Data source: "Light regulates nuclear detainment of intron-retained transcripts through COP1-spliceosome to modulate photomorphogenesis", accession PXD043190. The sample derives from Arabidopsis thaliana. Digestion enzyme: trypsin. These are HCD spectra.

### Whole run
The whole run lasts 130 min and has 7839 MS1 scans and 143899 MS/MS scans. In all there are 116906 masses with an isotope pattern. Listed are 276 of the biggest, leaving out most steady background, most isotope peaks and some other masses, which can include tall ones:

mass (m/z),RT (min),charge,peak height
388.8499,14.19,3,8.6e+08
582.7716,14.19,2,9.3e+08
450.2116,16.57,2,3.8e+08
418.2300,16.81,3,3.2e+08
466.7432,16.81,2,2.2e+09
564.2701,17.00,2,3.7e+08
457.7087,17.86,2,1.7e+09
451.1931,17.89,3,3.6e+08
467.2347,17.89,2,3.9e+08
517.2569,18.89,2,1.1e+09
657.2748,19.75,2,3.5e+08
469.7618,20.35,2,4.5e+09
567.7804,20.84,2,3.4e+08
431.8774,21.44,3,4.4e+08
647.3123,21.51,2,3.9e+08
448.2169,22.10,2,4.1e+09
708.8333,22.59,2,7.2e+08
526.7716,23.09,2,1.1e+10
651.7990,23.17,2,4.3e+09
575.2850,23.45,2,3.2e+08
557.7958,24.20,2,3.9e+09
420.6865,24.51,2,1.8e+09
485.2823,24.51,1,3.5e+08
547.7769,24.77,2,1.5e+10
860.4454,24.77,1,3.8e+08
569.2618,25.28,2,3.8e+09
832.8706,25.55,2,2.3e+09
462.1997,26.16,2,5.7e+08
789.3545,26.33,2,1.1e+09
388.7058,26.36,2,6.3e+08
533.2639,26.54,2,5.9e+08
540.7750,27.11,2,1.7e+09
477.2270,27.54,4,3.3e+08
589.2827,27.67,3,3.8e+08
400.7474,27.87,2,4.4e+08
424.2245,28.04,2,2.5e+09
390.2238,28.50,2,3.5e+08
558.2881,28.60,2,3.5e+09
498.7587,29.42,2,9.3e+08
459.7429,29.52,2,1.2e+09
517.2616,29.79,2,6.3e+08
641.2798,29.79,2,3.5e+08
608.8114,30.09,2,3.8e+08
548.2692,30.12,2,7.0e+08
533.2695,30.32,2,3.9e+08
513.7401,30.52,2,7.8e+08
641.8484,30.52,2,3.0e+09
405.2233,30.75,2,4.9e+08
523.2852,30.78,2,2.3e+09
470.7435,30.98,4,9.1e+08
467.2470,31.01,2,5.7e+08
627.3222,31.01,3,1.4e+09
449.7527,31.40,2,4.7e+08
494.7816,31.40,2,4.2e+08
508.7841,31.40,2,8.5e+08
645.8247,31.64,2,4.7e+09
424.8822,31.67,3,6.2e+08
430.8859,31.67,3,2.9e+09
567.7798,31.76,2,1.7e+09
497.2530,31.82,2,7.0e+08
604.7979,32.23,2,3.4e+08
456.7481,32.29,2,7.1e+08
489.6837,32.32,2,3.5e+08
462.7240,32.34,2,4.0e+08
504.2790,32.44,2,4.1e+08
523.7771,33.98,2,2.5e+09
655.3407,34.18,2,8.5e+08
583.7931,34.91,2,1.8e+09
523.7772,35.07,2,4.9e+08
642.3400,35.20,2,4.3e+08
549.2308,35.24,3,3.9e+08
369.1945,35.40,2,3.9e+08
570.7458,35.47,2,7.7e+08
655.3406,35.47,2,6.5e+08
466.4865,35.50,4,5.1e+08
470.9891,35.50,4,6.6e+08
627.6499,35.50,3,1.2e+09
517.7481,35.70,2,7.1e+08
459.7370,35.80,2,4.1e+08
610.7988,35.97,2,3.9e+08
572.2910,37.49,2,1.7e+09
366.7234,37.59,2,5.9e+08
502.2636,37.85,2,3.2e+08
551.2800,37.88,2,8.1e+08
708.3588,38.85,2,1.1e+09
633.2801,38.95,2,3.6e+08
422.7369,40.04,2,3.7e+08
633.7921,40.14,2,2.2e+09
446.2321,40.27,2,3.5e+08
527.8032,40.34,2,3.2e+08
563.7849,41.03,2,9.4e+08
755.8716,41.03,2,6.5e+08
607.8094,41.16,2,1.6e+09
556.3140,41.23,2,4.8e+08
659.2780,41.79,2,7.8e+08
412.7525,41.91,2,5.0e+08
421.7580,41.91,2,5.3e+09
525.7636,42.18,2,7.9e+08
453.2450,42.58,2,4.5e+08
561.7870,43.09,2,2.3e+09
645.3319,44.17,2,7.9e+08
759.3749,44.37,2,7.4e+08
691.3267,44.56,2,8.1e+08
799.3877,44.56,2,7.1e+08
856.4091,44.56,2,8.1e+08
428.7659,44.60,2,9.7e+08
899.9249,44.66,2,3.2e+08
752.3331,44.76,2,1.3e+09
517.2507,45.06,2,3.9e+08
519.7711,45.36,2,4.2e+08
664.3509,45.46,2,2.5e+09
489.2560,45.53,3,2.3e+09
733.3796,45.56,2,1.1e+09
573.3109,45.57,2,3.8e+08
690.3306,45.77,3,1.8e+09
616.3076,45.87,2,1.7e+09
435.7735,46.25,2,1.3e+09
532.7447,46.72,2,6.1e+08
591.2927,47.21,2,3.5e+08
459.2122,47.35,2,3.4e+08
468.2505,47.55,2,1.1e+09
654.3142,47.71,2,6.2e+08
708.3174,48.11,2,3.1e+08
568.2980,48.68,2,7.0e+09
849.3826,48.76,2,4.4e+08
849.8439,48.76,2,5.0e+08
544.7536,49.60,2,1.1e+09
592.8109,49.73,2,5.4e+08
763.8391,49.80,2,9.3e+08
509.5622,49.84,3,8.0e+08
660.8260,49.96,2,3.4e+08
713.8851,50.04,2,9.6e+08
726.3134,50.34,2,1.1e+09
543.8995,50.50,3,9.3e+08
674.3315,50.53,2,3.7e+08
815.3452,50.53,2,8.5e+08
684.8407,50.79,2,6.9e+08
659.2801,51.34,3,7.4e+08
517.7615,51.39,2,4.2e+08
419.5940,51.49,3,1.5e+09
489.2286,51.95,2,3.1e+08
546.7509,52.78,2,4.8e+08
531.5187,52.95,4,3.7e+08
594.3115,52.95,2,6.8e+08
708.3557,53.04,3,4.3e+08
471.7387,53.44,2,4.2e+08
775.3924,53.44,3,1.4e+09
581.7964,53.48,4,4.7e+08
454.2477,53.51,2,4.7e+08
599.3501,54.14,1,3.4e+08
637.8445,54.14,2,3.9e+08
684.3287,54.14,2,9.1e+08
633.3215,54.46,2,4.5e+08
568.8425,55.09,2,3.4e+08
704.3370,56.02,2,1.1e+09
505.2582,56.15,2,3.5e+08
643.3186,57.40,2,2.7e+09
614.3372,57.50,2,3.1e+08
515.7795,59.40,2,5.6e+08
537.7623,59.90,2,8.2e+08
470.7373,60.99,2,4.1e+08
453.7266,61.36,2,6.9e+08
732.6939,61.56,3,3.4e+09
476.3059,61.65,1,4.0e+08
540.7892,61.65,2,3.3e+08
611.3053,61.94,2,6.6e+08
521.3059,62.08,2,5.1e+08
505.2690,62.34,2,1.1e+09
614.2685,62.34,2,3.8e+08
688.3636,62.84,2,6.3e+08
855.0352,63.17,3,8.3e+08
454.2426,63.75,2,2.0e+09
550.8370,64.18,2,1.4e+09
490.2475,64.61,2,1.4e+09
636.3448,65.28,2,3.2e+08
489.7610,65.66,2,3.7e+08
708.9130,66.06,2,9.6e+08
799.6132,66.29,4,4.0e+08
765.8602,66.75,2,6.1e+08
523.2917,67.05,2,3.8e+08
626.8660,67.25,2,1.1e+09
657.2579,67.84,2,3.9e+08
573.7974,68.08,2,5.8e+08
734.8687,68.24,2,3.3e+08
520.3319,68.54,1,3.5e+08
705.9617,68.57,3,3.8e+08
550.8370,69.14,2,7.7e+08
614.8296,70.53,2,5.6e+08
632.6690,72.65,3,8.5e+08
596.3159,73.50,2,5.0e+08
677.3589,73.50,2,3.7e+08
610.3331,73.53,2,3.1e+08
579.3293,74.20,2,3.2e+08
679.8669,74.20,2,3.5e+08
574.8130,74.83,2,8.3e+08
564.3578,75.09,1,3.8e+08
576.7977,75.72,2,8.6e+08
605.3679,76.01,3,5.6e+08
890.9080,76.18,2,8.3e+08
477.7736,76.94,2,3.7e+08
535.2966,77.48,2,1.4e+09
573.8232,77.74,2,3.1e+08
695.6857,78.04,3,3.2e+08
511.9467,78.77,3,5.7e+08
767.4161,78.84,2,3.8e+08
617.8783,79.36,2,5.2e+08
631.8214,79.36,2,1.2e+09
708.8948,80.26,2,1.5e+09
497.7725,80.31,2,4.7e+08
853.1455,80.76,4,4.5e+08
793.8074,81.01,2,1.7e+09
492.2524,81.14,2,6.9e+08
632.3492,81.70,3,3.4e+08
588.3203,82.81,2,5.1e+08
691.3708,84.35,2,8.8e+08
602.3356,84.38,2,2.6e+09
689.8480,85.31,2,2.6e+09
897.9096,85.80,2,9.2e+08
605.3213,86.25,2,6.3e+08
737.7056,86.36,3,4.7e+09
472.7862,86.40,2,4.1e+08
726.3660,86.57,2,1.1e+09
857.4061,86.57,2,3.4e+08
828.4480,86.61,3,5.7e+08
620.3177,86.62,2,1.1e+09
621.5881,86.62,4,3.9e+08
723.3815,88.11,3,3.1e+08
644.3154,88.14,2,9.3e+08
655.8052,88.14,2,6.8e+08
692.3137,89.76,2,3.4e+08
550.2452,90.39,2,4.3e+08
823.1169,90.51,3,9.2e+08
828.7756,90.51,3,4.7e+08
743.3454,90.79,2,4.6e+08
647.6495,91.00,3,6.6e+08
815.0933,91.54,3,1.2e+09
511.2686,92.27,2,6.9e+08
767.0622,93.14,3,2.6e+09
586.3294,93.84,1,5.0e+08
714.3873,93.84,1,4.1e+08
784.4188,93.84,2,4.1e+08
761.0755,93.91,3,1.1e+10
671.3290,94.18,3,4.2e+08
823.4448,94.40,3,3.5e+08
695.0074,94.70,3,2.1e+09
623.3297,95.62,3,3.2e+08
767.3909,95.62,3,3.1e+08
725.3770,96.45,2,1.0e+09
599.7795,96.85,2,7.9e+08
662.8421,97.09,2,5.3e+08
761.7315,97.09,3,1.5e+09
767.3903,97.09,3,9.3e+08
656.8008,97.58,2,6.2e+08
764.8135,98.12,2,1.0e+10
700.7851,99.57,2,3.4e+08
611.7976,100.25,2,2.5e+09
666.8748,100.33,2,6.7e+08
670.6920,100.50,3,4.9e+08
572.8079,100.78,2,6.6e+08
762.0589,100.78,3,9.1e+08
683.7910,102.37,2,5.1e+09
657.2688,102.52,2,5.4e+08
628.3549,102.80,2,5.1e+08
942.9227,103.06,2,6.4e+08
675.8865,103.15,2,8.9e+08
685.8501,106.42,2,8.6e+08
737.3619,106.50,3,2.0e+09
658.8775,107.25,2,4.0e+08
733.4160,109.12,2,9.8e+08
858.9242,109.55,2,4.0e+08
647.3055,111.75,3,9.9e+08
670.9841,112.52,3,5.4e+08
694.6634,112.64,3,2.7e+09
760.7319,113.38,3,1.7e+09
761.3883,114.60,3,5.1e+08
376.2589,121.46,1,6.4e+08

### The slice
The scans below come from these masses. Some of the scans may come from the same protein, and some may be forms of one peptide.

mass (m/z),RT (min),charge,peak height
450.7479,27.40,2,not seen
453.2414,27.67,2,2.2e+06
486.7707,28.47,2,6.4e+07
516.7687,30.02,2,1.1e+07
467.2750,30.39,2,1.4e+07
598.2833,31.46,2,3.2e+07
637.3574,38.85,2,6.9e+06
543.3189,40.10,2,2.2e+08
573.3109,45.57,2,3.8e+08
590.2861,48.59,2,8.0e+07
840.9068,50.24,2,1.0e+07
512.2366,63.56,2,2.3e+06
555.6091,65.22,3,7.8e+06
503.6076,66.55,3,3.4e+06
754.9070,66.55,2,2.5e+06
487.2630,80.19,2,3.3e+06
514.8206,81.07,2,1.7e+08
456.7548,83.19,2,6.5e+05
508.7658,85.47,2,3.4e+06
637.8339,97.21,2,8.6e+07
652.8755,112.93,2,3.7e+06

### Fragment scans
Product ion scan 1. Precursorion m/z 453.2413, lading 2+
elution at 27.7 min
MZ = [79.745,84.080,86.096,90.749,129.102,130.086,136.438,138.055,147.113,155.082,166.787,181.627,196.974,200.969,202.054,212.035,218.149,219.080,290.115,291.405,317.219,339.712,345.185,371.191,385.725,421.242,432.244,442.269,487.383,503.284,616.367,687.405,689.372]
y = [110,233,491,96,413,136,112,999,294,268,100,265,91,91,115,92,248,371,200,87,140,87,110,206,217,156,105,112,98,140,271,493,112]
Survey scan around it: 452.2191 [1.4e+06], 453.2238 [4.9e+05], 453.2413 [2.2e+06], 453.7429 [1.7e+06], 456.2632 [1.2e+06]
Best match: AM[Oxidation]ALADVAK (confidence 99%)
Fragment ions: imm. K-NH3 at 84.080, imm. L/I at 86.096, y_1-H2O at 129.102, y_1-NH3 at 130.086, y_1 at 147.113, b_2-CH4SO at 155.082, y_2 at 218.149, b_2 at 219.080, b_3 at 290.115, y_3 at 317.219, int ALAD at 371.191, precursor-CH4SO^2 at 421.242, y_4 at 432.244, y_5 at 503.284, y_6 at 616.367, y_7 at 687.405

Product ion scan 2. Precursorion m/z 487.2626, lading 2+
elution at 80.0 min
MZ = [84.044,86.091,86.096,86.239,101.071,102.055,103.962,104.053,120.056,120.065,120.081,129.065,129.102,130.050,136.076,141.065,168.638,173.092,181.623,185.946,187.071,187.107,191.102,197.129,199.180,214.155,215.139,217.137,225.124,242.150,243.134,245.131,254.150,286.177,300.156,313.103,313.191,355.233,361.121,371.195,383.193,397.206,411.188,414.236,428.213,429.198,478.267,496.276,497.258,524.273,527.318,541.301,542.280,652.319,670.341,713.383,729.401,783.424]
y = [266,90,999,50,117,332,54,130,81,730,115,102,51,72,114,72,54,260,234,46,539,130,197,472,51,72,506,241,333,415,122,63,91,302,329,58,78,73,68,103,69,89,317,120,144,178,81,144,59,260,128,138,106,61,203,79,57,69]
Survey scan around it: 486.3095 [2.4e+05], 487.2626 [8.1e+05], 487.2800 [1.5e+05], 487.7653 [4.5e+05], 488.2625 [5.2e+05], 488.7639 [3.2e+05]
Best match: ELGEIQLAT (confidence 99%)
Fragment ions: imm. E-H2O at 84.044, imm. L/I at 86.096, imm. Q at 101.071, a_1 at 102.055, y_1 at 120.065, y_2-H2O at 173.092, int GE at 187.071, y_2 at 191.102, int IQ-CO at 214.155, a_2 at 215.139, b_2-H2O at 225.124, int IQ at 242.150, b_2 at 243.134, y_3-H2O at 286.177, b_3 at 300.156, int IQL at 355.233, int EIQ at 371.195, b_4-H2O at 411.188, y_4-H2O at 414.236, int GEIQ at 428.213, b_4 at 429.198, b_5-H2O at 524.273, y_5-H2O at 527.318, b_5 at 542.280, b_6 at 670.341, y_7-H2O at 713.383, b_7 at 783.424

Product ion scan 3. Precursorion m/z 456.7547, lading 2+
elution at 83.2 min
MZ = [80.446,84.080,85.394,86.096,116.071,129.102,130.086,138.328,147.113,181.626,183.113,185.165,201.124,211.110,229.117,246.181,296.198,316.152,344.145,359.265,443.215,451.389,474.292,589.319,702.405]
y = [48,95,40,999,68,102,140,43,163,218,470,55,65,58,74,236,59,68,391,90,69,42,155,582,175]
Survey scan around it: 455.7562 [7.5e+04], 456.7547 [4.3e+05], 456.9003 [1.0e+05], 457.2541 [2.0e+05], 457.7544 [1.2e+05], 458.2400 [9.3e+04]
Best match: [Gln->pyro-Glu]-QVIDDIVK (confidence 99%)
Fragment ions: imm. K-NH3 at 84.080, imm. L/I at 86.096, y_1-H2O at 129.102, y_1-NH3 at 130.086, y_1 at 147.113, a_2 at 183.113, int ID-CO at 201.124, b_2 at 211.110, int ID at 229.117, y_2 at 246.181, a_3 at 296.198, int IDD at 344.145, y_3 at 359.265, int VIDD at 443.215, y_4 at 474.292, y_5 at 589.319, y_6 at 702.405

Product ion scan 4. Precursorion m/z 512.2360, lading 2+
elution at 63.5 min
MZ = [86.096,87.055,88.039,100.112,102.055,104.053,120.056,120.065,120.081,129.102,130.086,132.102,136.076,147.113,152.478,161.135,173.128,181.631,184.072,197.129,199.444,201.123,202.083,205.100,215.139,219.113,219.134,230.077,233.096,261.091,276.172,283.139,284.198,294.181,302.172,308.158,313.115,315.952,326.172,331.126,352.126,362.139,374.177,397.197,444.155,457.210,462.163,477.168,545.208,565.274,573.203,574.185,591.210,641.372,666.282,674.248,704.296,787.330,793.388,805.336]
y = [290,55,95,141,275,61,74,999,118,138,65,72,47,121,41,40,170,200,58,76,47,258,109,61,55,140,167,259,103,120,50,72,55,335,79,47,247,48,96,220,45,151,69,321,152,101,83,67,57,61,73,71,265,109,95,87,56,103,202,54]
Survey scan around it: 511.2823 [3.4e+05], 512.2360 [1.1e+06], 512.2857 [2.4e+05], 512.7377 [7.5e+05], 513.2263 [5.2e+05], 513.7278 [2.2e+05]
Best match: NDTMELTVT (confidence 99%)
Fragment ions: imm. L/I at 86.096, a_1 at 87.055, imm. D at 88.039, y_1-H2O at 102.055, imm. M at 104.053, y_1 at 120.065, int LT-H2O at 197.129, y_2-H2O at 201.123, a_2 at 202.083, int TM-CO at 205.100, int LT at 215.139, y_2 at 219.134, b_2 at 230.077, int TM at 233.096, int ME at 261.091, y_3-H2O at 302.172, b_3-H2O at 313.115, b_3 at 331.126, int TME at 362.139, int MEL at 374.177, b_4-H2O at 444.155, b_4 at 462.163, int DTME at 477.168, b_5-H2O at 573.203, b_5-NH3 at 574.185, b_5 at 591.210, b_6 at 704.296, b_7-H2O at 787.330, b_7 at 805.336

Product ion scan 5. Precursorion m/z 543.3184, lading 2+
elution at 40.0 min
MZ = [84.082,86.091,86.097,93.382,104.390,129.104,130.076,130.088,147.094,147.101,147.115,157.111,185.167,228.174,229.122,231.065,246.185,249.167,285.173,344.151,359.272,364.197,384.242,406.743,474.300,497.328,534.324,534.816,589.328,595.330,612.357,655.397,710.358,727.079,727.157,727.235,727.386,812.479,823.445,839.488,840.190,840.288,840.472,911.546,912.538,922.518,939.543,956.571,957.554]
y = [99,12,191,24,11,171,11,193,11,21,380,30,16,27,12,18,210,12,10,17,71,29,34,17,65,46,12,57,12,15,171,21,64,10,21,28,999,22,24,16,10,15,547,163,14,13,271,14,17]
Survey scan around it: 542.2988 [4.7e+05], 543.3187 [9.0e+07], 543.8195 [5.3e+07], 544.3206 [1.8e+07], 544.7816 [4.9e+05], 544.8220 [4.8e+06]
Against scan 3, this peptide measures about 173.13 Da heavier. The peaks in common include scan 3's y_1, y_2, y_3, y_4 and y_5. Shifted by that mass: scan 3's b_2 to 384.242 (b_3 here).
Best match: RQVIDDIVK (confidence 99%)
Fragment ions: imm. K-NH3 at 84.082, imm. L/I at 86.097, y_1-H2O at 129.104, y_1-NH3 at 130.088, y_1 at 147.115, y_2-H2O at 228.174, int ID at 229.122, int DD at 231.065, y_2 at 246.185, b_4^2 at 249.167, b_2 at 285.173, int IDD at 344.151, y_3 at 359.272, b_6^2 at 364.197, b_3 at 384.242, y_4 at 474.300, b_4 at 497.328, precursor-H2O^2 at 534.324, precursor-NH3^2 at 534.816, y_5 at 589.328, b_5-NH3 at 595.330, b_5 at 612.357, b_6-NH3 at 710.358, b_6 at 727.386, a_7 at 812.479, b_7-NH3 at 823.445, b_7 at 840.472, a_8 at 911.546, b_8-NH3 at 922.518, b_8 at 939.543

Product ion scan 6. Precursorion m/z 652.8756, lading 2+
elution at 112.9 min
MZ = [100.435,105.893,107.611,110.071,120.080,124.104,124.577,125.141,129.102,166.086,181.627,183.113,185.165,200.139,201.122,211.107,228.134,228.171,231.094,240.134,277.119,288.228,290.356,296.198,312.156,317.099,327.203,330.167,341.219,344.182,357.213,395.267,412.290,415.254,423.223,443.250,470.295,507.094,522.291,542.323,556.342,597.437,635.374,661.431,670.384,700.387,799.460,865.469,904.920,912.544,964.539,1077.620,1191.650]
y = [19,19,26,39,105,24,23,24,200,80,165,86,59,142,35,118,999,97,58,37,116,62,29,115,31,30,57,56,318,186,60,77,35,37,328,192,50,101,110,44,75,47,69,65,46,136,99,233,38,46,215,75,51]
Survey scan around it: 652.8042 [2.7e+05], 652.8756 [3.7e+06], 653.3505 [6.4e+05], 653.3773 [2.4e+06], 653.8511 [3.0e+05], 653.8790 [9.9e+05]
Best match: INIVTEIVKEF (confidence 99%)
Fragment ions: imm. F at 120.080, y_1 at 166.086, int VT-H2O at 183.113, a_2 at 200.139, int VT at 201.122, b_2-NH3 at 211.107, b_2 at 228.134, int VK at 228.171, y_2-H2O at 277.119, int VTE-H2O at 312.156, int NIV at 327.203, int VTE at 330.167, b_3 at 341.219, int TEI at 344.182, int VKE at 357.213, y_3 at 423.223, int IVTE at 443.250, int EIVK at 470.295, y_4 at 522.291, y_5 at 635.374, b_6 at 670.384, y_7 at 865.469, y_8 at 964.539, y_9 at 1077.620, y_10 at 1191.650

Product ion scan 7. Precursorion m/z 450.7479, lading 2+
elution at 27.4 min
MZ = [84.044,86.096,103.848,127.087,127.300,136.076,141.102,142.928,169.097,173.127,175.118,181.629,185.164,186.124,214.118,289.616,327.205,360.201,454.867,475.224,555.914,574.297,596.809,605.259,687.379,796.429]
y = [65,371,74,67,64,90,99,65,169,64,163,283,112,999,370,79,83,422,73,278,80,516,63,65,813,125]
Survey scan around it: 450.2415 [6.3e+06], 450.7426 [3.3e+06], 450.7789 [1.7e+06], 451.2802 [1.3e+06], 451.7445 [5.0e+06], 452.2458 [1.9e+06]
Best match: NVLVDANR (confidence 99%)
Fragment ions: imm. L/I at 86.096, y_1 at 175.118, a_2 at 186.124, b_2 at 214.118, b_3 at 327.205, y_3 at 360.201, y_4 at 475.224, y_5 at 574.297, y_6 at 687.379

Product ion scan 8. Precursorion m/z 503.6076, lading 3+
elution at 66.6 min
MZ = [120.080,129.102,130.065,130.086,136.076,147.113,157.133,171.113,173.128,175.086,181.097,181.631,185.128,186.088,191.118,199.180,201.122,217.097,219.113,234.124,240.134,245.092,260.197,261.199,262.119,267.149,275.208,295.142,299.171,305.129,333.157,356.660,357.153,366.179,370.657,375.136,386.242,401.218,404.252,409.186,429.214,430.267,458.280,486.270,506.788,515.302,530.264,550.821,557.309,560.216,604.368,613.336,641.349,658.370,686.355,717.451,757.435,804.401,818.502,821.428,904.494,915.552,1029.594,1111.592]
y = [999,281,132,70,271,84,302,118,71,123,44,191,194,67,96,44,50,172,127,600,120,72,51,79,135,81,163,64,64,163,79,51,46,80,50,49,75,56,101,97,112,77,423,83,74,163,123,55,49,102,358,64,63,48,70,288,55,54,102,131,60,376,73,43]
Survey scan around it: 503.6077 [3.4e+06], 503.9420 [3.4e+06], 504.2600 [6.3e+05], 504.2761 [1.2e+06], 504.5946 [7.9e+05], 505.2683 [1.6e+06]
Best match: NFFANPTITVEKK (confidence 99%)
Fragment ions: imm. F at 120.080, y_1-H2O at 129.102, y_1-NH3 at 130.086, y_1 at 147.113, int TV-CO at 173.128, int AN at 186.088, int FA-CO at 191.118, int TV at 201.122, int FA at 219.113, a_2 at 234.124, b_2-NH3 at 245.092, b_2 at 262.119, y_2 at 275.208, int FAN at 333.157, int FFA at 366.179, y_3-H2O at 386.242, y_3 at 404.252, b_3 at 409.186, y_8^2 at 458.280, y_9-NH3^2 at 506.788, y_9^2 at 515.302, y_10^2 at 550.821, y_5 at 604.368, int PTITVE at 641.349, y_6 at 717.451, y_7 at 818.502, y_8 at 915.552, y_9 at 1029.594

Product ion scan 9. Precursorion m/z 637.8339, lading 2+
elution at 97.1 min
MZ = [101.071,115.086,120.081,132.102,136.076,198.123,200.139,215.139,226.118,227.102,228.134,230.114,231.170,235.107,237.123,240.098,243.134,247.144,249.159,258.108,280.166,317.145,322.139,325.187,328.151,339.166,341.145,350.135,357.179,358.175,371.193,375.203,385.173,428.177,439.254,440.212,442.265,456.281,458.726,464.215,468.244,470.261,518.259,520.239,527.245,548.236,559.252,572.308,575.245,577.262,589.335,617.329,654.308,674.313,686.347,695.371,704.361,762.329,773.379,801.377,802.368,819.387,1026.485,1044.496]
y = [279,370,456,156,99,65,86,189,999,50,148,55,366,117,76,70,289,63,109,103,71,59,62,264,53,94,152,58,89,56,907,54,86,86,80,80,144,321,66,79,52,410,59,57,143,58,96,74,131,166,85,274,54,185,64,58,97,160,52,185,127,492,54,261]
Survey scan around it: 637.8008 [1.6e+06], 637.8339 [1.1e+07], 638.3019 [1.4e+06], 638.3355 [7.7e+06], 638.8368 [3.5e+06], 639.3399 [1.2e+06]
Best match: LEQVFSDPQVL (confidence 99%)
Fragment ions: imm. Q at 101.071, imm. F at 120.081, y_1 at 132.102, int PQ-CO at 198.123, int QV-CO at 200.139, a_2 at 215.139, int PQ at 226.118, int QV at 228.134, int EQ-CO at 230.114, y_2 at 231.170, int FS at 235.107, int EQ-H2O at 240.098, b_2 at 243.134, int VF at 247.144, int EQ at 258.108, int PQV at 325.187, int EQV-H2O at 339.166, int DPQ at 341.145, int FSD at 350.135, int EQV at 357.179, b_3 at 371.193, int QVF at 375.203, int SDPQ at 428.177, y_4-NH3 at 439.254, int DPQV at 440.212, a_4 at 442.265, y_4 at 456.281, b_4 at 470.261, a_5 at 589.335, b_5 at 617.329, b_6-H2O at 686.347, b_6 at 704.361, b_7-H2O at 801.377, b_7-NH3 at 802.368, b_7 at 819.387, b_9-H2O at 1026.485, b_9 at 1044.496

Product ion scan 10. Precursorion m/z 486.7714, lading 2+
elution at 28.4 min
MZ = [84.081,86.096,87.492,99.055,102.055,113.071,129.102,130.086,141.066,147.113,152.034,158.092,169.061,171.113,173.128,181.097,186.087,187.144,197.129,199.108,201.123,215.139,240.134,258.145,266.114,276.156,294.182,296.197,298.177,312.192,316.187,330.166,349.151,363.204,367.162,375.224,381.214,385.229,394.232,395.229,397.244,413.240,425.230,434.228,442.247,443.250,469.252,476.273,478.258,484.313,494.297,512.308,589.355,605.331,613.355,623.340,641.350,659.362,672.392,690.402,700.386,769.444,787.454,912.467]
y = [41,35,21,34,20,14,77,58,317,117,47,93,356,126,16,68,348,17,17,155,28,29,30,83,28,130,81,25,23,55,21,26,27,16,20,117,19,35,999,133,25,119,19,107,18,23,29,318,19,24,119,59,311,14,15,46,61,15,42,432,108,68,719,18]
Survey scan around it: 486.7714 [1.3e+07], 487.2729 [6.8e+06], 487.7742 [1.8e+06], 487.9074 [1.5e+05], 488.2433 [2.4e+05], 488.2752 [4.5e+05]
Best match: ANPTITVEK (confidence 99%)
Fragment ions: imm. K-NH3 at 84.081, imm. L/I at 86.096, imm. E at 102.055, y_1-H2O at 129.102, y_1-NH3 at 130.086, y_1 at 147.113, a_2 at 158.092, b_2-NH3 at 169.061, int PT-CO at 171.113, int TV-CO at 173.128, int PT-H2O at 181.097, b_2 at 186.087, int TI-CO at 187.144, int TI-H2O at 197.129, int PT at 199.108, int TV at 201.123, int TI at 215.139, y_2-H2O at 258.145, b_3-NH3 at 266.114, y_2 at 276.156, int PTI-H2O at 294.182, int TIT-H2O at 298.177, int PTI at 312.192, int TIT at 316.187, int TVE at 330.166, b_4-NH3 at 367.162, y_3 at 375.224, y_7-H2O^2 at 385.229, y_7^2 at 394.232, int PTIT at 413.240, y_8-H2O^2 at 442.247, int ITVE at 443.250, y_4 at 476.273, precursor-NH3^2 at 478.258, int PTITV at 512.308, y_5 at 589.355, int PTITVE at 641.350, y_6-H2O at 672.392, y_6 at 690.402, y_7-H2O at 769.444, y_7 at 787.454

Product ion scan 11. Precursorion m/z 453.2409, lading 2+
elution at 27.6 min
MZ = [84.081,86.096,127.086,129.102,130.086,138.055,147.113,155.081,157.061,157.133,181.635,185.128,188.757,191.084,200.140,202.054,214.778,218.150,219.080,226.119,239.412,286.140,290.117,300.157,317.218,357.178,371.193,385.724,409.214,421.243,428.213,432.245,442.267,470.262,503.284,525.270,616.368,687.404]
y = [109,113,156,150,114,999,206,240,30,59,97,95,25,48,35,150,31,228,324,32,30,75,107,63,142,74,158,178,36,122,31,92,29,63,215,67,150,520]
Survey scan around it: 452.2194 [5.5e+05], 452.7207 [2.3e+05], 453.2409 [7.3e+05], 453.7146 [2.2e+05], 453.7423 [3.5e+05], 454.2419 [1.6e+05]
Same precursor as scan 1 and at about the same time. Recurring here: scan 1's b_3, y_1, y_2, y_3, y_4, y_5, y_6 and y_7.
Best match: AM[Oxidation]ALADVAK (confidence 99%)
Fragment ions: imm. K-NH3 at 84.081, imm. L/I at 86.096, y_1-H2O at 129.102, y_1-NH3 at 130.086, y_1 at 147.113, b_2-CH4SO at 155.081, int AL-CO at 157.133, int AL at 185.128, a_2 at 191.084, y_2-H2O at 200.140, y_2 at 218.150, b_2 at 219.080, b_3-CH4SO at 226.119, int ADV at 286.140, b_3 at 290.117, int LAD at 300.157, y_3 at 317.218, int ADVA at 357.178, int ALAD at 371.193, y_8-NH3^2 at 409.214, precursor-CH4SO^2 at 421.243, y_4 at 432.245, y_5 at 503.284, b_6-CH4SO at 525.270, y_6 at 616.368, y_7 at 687.404

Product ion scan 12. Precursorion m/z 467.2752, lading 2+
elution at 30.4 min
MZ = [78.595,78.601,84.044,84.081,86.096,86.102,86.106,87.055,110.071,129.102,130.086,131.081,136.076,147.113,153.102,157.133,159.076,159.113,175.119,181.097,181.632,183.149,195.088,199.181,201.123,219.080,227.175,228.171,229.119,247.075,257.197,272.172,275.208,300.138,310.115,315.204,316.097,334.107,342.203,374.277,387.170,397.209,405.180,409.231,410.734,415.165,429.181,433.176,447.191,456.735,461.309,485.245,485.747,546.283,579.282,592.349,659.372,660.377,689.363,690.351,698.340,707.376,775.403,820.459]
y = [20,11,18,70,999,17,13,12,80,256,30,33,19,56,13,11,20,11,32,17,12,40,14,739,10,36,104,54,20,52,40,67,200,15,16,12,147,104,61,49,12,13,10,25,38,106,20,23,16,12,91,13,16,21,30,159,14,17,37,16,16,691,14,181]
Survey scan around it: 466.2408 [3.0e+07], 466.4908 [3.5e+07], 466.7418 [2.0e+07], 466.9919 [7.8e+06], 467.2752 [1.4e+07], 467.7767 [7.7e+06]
Best match: LIDMSVKK (confidence 99%)
Fragment ions: imm. K-NH3 at 84.081, imm. L/I at 86.096, y_1-H2O at 129.102, y_1-NH3 at 130.086, y_1 at 147.113, a_2 at 199.181, int ID-CO at 201.123, int MS at 219.080, b_2 at 227.175, int VK at 228.171, int ID at 229.119, int DM at 247.075, y_2-H2O at 257.197, y_2 at 275.208, int SVK at 315.204, int DMS-H2O at 316.097, int DMS at 334.107, b_3 at 342.203, y_3 at 374.277, y_7^2 at 410.734, int DMSV at 433.176, int IDMS at 447.191, y_4 at 461.309, y_5 at 592.349, y_6-H2O at 689.363, y_6-NH3 at 690.351, y_6 at 707.376, y_7 at 820.459

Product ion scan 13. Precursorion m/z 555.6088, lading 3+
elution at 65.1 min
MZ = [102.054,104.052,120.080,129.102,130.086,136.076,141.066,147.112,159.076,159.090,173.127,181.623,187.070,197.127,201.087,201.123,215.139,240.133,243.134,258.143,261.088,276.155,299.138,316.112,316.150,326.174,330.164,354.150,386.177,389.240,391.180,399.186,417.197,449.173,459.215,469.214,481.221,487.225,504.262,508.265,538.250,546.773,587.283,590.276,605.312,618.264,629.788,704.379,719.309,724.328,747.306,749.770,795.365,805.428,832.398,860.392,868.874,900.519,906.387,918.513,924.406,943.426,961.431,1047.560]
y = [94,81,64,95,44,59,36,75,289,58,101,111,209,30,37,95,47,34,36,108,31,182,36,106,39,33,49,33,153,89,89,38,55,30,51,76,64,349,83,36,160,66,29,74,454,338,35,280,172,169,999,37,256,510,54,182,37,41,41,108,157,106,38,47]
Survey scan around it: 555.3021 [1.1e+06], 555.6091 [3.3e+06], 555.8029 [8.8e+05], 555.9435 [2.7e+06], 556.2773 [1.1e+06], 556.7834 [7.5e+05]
Best match: RNDTMELTVTDIEK (confidence 99%)
Fragment ions: imm. E at 102.054, imm. M at 104.052, y_1-H2O at 129.102, y_1-NH3 at 130.086, y_1 at 147.112, int TV-CO at 173.127, int LT-H2O at 197.127, int TV at 201.123, int LT at 215.139, int EL at 243.134, y_2-H2O at 258.143, int ME at 261.088, y_2 at 276.155, int VTD at 316.150, int TDI at 330.164, b_3 at 386.177, y_3 at 389.240, int TVTD at 417.197, b_4-H2O at 469.214, b_8^2 at 481.221, b_4 at 487.225, y_4 at 504.262, y_5 at 605.312, b_5 at 618.264, b_11-H2O^2 at 629.788, y_6 at 704.379, a_6 at 719.309, b_6 at 747.306, y_7 at 805.428, a_7 at 832.398, b_7 at 860.392, y_8 at 918.513, b_8-H2O at 943.426, b_8 at 961.431, y_9 at 1047.560

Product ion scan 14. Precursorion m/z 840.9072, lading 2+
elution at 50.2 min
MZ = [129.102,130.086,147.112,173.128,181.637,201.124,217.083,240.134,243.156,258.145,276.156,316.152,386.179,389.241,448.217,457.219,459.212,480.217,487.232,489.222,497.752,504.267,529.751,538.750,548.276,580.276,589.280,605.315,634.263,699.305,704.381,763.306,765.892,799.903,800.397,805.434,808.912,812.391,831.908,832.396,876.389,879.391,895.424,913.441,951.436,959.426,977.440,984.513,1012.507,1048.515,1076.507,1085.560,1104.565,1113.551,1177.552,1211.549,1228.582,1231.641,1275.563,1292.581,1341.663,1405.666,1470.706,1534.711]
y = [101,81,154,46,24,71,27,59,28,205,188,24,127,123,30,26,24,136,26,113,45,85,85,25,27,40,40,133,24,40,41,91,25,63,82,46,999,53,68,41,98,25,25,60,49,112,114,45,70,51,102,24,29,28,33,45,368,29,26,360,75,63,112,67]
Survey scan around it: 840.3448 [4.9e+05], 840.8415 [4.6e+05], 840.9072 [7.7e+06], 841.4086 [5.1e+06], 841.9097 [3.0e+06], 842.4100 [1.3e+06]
Relative to scan 13, the neutral mass is about 16.00 Da heavier. Recurring here: that scan's b_4, y_1, y_2, y_3, y_4, y_5, y_6 and y_7. Shifted by that mass, divided by the ion's charge: scan 13's b_5 to 634.263, b_6 to 763.306, b_7 to 876.389, b_8 to 977.440, b_8^2 to 489.222.
Best match: RNDTM[Oxidation]ELTVTDIEK (confidence 99%)
Fragment ions: y_1-H2O at 129.102, y_1-NH3 at 130.086, y_1 at 147.112, int TV-CO at 173.128, int TV at 201.124, int DT at 217.083, a_2 at 243.156, y_2-H2O at 258.145, y_2 at 276.156, int VTD at 316.152, b_3 at 386.179, y_3 at 389.241, int TDIE at 459.212, b_8-H2O^2 at 480.217, b_4 at 487.232, b_8^2 at 489.222, y_4 at 504.267, b_9-H2O^2 at 529.751, b_10-H2O^2 at 580.276, b_10^2 at 589.280, y_5 at 605.315, b_5 at 634.263, b_6-CH4SO at 699.305, y_6 at 704.381, b_6 at 763.306, y_7 at 805.434, precursor-CH4SO^2 at 808.912, b_7-CH4SO at 812.391, precursor-H2O^2 at 831.908, precursor-NH3^2 at 832.396, b_7 at 876.389, b_8-CH4SO at 913.441, b_8-H2O at 959.426, b_8 at 977.440, b_9-CH4SO at 1012.507, a_9 at 1048.515, b_9 at 1076.507, b_10-CH4SO at 1113.551, b_10 at 1177.552, b_11-CH4SO at 1228.582, y_11-CH4SO at 1231.641, b_11-NH3 at 1275.563, b_11 at 1292.581, b_12-CH4SO at 1341.663, b_12 at 1405.666, b_13-CH4SO at 1470.706, b_13 at 1534.711

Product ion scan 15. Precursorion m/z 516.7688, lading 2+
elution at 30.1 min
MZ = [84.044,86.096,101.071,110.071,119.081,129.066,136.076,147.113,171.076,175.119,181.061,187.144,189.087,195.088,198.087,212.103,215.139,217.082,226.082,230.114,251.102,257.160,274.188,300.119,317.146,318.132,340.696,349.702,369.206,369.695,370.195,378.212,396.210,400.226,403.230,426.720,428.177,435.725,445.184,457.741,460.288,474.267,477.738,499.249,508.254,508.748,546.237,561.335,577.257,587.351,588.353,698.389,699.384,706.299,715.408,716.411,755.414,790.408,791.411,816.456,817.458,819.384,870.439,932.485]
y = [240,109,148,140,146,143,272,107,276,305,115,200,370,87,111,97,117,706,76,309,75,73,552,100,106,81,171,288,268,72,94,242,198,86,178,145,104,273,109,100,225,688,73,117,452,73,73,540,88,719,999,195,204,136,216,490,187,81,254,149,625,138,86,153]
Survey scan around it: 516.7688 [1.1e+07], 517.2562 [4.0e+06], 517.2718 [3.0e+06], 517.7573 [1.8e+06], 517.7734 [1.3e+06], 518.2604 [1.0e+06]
Best match: TDTQLAEVR (confidence 99%)
Fragment ions: imm. E-H2O at 84.044, imm. L/I at 86.096, imm. Q at 101.071, y_1 at 175.119, a_2 at 189.087, b_2 at 217.082, y_2-NH3 at 257.160, y_2 at 274.188, b_3-H2O at 300.119, b_3 at 318.132, y_3 at 403.230, b_4-H2O at 428.177, y_4 at 474.267, precursor-NH3^2 at 508.254, y_5 at 587.351, y_6-NH3 at 698.389, y_6 at 715.408, y_7 at 816.456

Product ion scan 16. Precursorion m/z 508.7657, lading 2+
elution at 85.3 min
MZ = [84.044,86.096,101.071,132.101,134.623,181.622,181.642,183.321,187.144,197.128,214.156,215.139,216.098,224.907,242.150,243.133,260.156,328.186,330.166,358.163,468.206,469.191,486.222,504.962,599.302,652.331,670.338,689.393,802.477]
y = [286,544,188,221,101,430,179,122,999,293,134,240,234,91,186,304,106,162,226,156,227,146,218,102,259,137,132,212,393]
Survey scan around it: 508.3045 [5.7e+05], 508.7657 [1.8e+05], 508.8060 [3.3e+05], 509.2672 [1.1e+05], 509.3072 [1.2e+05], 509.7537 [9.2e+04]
Best match: QLEDIASQL (confidence 99%)
Fragment ions: imm. E-H2O at 84.044, imm. L/I at 86.096, a_1 at 101.071, y_1 at 132.101, a_2 at 214.156, int SQ at 216.098, b_2 at 242.150, y_2-NH3 at 243.133, y_2 at 260.156, y_3-NH3 at 330.166, b_4-H2O at 468.206, b_4-NH3 at 469.191, b_4 at 486.222, b_5 at 599.302, b_6-H2O at 652.331, b_6 at 670.338

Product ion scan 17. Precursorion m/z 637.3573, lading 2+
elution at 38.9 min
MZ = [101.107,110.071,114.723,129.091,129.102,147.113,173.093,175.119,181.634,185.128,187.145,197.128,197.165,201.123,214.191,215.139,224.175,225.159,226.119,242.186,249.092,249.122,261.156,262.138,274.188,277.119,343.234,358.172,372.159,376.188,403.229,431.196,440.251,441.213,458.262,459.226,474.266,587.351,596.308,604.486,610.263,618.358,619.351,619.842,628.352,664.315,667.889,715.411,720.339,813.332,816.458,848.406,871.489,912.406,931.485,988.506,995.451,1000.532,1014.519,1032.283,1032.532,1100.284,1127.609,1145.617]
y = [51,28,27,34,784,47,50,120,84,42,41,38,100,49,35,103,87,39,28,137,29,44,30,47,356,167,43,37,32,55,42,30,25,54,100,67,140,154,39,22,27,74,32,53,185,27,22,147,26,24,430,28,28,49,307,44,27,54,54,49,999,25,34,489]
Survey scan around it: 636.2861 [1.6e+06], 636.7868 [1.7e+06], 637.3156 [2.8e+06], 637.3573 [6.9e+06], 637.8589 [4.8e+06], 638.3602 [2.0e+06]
Compared with scan 15, the neutral mass is about 241.18 Da heavier. The peaks in common include that scan's y_1, y_2, y_3, y_4, y_5, y_6 and y_7. Shifted by that mass: that scan's b_2 to 458.262 (b_4 here).
Best match: KLTDTQLAEVR (confidence 99%)
Fragment ions: a_1 at 101.107, y_1 at 175.119, int LA at 185.128, int LT-CO at 187.145, int LT-H2O at 197.128, a_2 at 214.191, int LT at 215.139, b_2-H2O at 224.175, b_2-NH3 at 225.159, b_2 at 242.186, y_2 at 274.188, b_3 at 343.234, y_3 at 403.229, b_4-H2O at 440.251, b_4 at 458.262, y_4 at 474.266, y_5 at 587.351, precursor-H2O^2 at 628.352, y_6 at 715.411, y_7 at 816.458, b_8 at 871.489, y_8 at 931.485, b_9 at 1000.532, y_9-H2O at 1014.519, y_9 at 1032.532, y_10-H2O at 1127.609, y_10 at 1145.617

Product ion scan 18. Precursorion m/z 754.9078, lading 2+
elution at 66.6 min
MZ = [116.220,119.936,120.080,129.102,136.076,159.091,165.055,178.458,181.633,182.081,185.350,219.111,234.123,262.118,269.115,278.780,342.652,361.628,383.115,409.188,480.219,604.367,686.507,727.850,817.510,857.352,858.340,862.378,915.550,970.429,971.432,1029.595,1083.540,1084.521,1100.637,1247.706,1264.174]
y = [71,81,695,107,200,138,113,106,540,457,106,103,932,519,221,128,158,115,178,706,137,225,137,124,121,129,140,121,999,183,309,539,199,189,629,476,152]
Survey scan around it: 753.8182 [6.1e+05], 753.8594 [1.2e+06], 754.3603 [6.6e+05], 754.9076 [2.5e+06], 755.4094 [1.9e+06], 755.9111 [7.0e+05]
The same neutral mass as scan 8, at another charge and at about the same time. Recurring here: that scan's b_2, b_3, y_5, y_8 and y_9.
Best match: NFFANPTITVEKK (confidence 90%)
Fragment ions: imm. F at 120.080, y_1-H2O at 129.102, int FA at 219.111, a_2 at 234.123, b_2 at 262.118, b_3 at 409.188, b_4 at 480.219, y_5 at 604.367, y_8 at 915.550, y_9 at 1029.595, y_10 at 1100.637, y_11 at 1247.706

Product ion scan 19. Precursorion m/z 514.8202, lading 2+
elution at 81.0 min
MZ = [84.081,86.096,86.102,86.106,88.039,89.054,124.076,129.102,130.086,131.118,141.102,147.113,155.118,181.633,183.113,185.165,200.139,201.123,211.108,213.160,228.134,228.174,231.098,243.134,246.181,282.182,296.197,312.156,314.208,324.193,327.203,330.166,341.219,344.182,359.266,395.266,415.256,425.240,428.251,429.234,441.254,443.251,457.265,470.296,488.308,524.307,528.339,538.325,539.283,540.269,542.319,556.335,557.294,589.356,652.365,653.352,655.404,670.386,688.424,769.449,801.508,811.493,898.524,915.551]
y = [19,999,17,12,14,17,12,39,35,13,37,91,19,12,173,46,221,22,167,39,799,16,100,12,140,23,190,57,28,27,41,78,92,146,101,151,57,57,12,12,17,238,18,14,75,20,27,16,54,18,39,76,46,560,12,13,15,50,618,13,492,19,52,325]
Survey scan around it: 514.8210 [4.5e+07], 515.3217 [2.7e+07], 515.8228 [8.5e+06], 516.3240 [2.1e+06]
Relative to scan 6, the neutral mass is about 276.11 Da lighter. Recurring here: that scan's b_2 and b_3. Shifted by that mass: scan 6's y_3 to 147.113 (y_1 here), y_4 to 246.181 (y_2 here), y_5 to 359.266 (y_3 here), y_7 to 589.356 (y_5 here), y_8 to 688.424 (y_6 here).
Best match: INIVTEIVK (confidence 99%)
Fragment ions: imm. K-NH3 at 84.081, imm. L/I at 86.096, y_1-H2O at 129.102, y_1-NH3 at 130.086, y_1 at 147.113, int VT-H2O at 183.113, int IV-CO at 185.165, a_2 at 200.139, int VT at 201.123, b_2-NH3 at 211.108, int IV at 213.160, b_2 at 228.134, int TE at 231.098, int EI at 243.134, y_2 at 246.181, int IVT-H2O at 296.197, int VTE-H2O at 312.156, int IVT at 314.208, b_3-NH3 at 324.193, int NIV at 327.203, int VTE at 330.166, b_3 at 341.219, int TEI at 344.182, y_3 at 359.266, int NIVT at 428.251, int IVTE at 443.251, y_4-H2O at 470.296, y_4 at 488.308, b_5-NH3 at 524.307, y_5 at 589.356, b_6-H2O at 652.365, b_6-NH3 at 653.352, y_6 at 688.424, y_7 at 801.508, y_8-NH3 at 898.524, y_8 at 915.551

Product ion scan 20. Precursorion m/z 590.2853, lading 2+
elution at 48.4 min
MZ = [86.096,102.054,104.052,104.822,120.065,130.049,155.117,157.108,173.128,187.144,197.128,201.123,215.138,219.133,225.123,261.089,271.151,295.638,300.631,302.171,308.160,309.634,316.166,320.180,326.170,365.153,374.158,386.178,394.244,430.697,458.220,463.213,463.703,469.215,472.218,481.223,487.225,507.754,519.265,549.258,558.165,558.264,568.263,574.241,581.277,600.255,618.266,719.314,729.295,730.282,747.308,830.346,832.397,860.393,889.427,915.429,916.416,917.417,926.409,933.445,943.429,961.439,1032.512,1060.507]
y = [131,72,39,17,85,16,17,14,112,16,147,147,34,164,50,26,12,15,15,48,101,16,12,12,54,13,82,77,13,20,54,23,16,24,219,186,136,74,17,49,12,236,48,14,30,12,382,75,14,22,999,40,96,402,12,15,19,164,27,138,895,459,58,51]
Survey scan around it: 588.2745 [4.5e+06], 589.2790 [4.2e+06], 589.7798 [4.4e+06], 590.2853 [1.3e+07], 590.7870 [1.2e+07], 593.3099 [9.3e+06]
Against scan 4, this peptide measures about 156.10 Da heavier. Recurring here: scan 4's y_1 and y_2. Moved by the same mass: that scan's b_2 to 386.178 (b_3 here), b_3 to 487.225 (b_4 here), b_4 to 618.266 (b_5 here), b_5 to 747.308 (b_6 here), b_6 to 860.393 (b_7 here).
Best match: RNDTMELTVT (confidence 99%)
Fragment ions: imm. L/I at 86.096, y_1-H2O at 102.054, imm. M at 104.052, y_1 at 120.065, int LT-CO at 187.144, int LT-H2O at 197.128, y_2-H2O at 201.123, int LT at 215.138, y_2 at 219.133, int ME at 261.089, b_2 at 271.151, b_5-H2O^2 at 300.631, y_3-H2O at 302.171, b_5^2 at 309.634, y_3 at 320.180, b_6-H2O^2 at 365.153, b_6^2 at 374.158, b_3 at 386.178, b_7^2 at 430.697, b_4-H2O at 469.215, b_8-H2O^2 at 472.218, b_8^2 at 481.223, b_4 at 487.225, precursor-H2O^2 at 581.277, b_5-H2O at 600.255, b_5 at 618.266, a_6 at 719.314, b_6-H2O at 729.295, b_6-NH3 at 730.282, b_6 at 747.308, a_7 at 832.397, b_7 at 860.393, a_8 at 933.445, b_8-H2O at 943.429, b_8 at 961.439, a_9 at 1032.512, b_9 at 1060.507

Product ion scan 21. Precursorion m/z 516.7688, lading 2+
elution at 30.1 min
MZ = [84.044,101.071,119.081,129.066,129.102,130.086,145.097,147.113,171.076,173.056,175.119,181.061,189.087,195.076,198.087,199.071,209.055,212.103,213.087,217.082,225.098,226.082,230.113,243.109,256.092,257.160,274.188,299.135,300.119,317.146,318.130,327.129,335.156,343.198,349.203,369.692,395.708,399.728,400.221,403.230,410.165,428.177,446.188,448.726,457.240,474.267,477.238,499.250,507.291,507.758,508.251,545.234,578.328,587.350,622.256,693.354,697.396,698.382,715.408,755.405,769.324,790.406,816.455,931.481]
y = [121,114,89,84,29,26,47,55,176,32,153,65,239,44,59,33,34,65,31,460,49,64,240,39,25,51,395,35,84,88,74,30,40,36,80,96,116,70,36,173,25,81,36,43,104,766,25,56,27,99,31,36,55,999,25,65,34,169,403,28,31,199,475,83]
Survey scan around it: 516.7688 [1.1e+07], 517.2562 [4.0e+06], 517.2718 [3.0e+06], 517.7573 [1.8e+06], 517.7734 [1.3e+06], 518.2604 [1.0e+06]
The same precursor as scan 15 and at about the same time. The peaks in common include scan 15's b_3, y_1, y_2, y_3, y_4, y_5, y_6 and y_7.
Best match: TDTQLAEVR (confidence 99%)
Fragment ions: imm. E-H2O at 84.044, imm. Q at 101.071, y_1 at 175.119, a_2 at 189.087, b_2-H2O at 199.071, int TQ-H2O at 212.103, b_2 at 217.082, int TQ at 230.113, y_2-NH3 at 257.160, y_2 at 274.188, b_3-H2O at 300.119, b_3 at 318.130, int TQL at 343.198, y_6-H2O^2 at 349.203, y_7-H2O^2 at 399.728, y_7-NH3^2 at 400.221, y_3 at 403.230, b_4-H2O at 428.177, b_4 at 446.188, y_4-NH3 at 457.240, y_4 at 474.267, precursor-NH3^2 at 508.251, y_5 at 587.350, y_6-H2O at 697.396, y_6-NH3 at 698.382, y_6 at 715.408, y_7 at 816.455, y_8 at 931.481

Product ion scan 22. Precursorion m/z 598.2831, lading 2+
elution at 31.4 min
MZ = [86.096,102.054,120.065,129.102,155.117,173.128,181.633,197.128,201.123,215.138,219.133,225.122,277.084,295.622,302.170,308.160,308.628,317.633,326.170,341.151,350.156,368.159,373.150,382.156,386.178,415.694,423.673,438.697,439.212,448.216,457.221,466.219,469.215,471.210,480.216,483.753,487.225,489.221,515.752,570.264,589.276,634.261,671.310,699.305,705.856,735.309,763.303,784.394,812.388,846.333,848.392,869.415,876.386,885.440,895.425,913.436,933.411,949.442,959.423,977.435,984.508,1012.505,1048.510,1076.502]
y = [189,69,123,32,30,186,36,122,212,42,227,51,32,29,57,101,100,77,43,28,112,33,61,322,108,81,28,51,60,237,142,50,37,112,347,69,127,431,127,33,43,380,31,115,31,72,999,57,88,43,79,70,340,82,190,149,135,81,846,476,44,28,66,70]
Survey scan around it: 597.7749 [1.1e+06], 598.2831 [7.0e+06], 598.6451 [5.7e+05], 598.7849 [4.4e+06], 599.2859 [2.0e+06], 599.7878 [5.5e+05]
Relative to scan 20, the neutral mass is about 16.00 Da heavier. Recurring here: scan 20's b_3, b_4, y_1 and y_2. Shifted by that mass, divided by the ion's charge: that scan's b_5 to 634.261, b_5^2 to 317.633, b_6 to 763.303, b_6^2 to 382.156, b_7 to 876.386.
Best match: RNDTM[Oxidation]ELTVT (confidence 99%)
Fragment ions: imm. L/I at 86.096, y_1-H2O at 102.054, y_1 at 120.065, int LT-H2O at 197.128, y_2-H2O at 201.123, int LT at 215.138, y_2 at 219.133, int M[Oxidation]E at 277.084, y_3-H2O at 302.170, b_5-H2O^2 at 308.628, b_5^2 at 317.633, b_6-H2O^2 at 373.150, b_6^2 at 382.156, b_3 at 386.178, b_7^2 at 438.697, b_4-H2O at 469.215, b_8-H2O^2 at 480.216, b_4 at 487.225, b_8^2 at 489.221, b_5-CH4SO at 570.264, precursor-H2O^2 at 589.276, b_5 at 634.261, b_6-CH4SO at 699.305, a_6 at 735.309, b_6 at 763.303, b_7-CH4SO at 812.388, a_7 at 848.392, b_7 at 876.386, b_8-CH4SO at 913.436, a_8 at 949.442, b_8-H2O at 959.423, b_8 at 977.435, b_9-CH4SO at 1012.505, a_9 at 1048.510, b_9 at 1076.502

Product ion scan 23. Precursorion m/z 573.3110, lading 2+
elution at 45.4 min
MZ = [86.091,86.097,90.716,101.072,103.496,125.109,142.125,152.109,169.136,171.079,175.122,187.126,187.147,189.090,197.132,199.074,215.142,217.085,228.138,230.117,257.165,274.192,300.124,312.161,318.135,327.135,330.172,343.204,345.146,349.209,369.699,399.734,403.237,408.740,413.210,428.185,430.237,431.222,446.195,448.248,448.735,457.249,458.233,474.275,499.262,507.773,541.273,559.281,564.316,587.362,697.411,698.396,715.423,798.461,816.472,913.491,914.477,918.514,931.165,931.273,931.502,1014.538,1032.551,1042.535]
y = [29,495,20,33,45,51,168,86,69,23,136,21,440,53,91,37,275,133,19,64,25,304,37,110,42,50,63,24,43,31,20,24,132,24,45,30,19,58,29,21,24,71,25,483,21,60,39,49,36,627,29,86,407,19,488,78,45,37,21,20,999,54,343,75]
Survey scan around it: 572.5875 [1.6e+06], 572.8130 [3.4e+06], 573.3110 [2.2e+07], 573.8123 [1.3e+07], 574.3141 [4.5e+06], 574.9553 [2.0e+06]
Relative to scan 15, this peptide measures about 113.08 Da heavier. Recurring here: that scan's y_1, y_2, y_3, y_4, y_5, y_6 and y_7. Moved by the same mass: scan 15's b_2 to 330.172 (b_3 here), b_3 to 431.222 (b_4 here).
Best match: LTDTQLAEVR (confidence 99%)
Fragment ions: imm. L/I at 86.097, imm. Q at 101.072, y_1 at 175.122, a_2 at 187.147, int TD-CO at 189.090, b_2-H2O at 197.132, int TD-H2O at 199.074, b_2 at 215.142, int TD at 217.085, int TQ at 230.117, y_2-NH3 at 257.165, y_2 at 274.192, int TDT-H2O at 300.124, b_3-H2O at 312.161, int TDT at 318.135, int DTQ-H2O at 327.135, b_3 at 330.172, int TQL at 343.204, int DTQ at 345.146, y_6-H2O^2 at 349.209, y_7-H2O^2 at 399.734, y_3 at 403.237, y_7^2 at 408.740, b_4-H2O at 413.210, b_4 at 431.222, int TDTQ at 446.195, y_4-NH3 at 457.249, int DTQL at 458.233, y_4 at 474.275, y_9-H2O^2 at 507.773, b_5-H2O at 541.273, b_5 at 559.281, precursor-H2O^2 at 564.316, y_5 at 587.362, y_6-H2O at 697.411, y_6-NH3 at 698.396, y_6 at 715.423, y_7-H2O at 798.461, y_7 at 816.472, y_8-H2O at 913.491, y_8-NH3 at 914.477, y_8 at 931.502, y_9-H2O at 1014.538, y_9 at 1032.551

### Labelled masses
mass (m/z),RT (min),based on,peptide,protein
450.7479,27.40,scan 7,NVLVDANR,ATPD
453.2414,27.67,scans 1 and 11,AM[Oxidation]ALADVAK,ATPD
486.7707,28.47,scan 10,ANPTITVEK,ATPD
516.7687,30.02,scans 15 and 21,TDTQLAEVR,ATPD
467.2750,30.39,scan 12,LIDMSVKK,ATPD
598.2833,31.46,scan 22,RNDTM[Oxidation]ELTVT,ATPD
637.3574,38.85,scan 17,KLTDTQLAEVR,ATPD
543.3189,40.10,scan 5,RQVIDDIVK,ATPD
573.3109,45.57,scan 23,LTDTQLAEVR,ATPD
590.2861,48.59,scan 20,RNDTMELTVT,ATPD
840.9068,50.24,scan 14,RNDTM[Oxidation]ELTVTDIEK,ATPD
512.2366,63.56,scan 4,NDTMELTVT,ATPD
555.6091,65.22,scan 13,RNDTMELTVTDIEK,ATPD
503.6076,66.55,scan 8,NFFANPTITVEKK,ATPD
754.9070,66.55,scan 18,NFFANPTITVEKK,ATPD
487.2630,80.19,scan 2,ELGEIQLAT,ATPD
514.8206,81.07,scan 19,INIVTEIVK,ATPD
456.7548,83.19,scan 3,[Gln->pyro-Glu]-QVIDDIVK,ATPD
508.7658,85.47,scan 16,QLEDIASQL,ATPD
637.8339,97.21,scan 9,LEQVFSDPQVL,ATPD
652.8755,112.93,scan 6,INIVTEIVKEF,ATPD

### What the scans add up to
- Scans 1, 2, 3, 4, 5, 6, 7, 8, 9, 10, 11, 12, 13, 14, 15, 16, 17, 18, 19, 20, 21, 22 and 23: 18 peptides of ATP synthase subunit delta, chloroplastic (ATPD, Q9SSS9). These scans cover residues 56-111, 124-142, 148-158 and 209-234 of its 234 residues.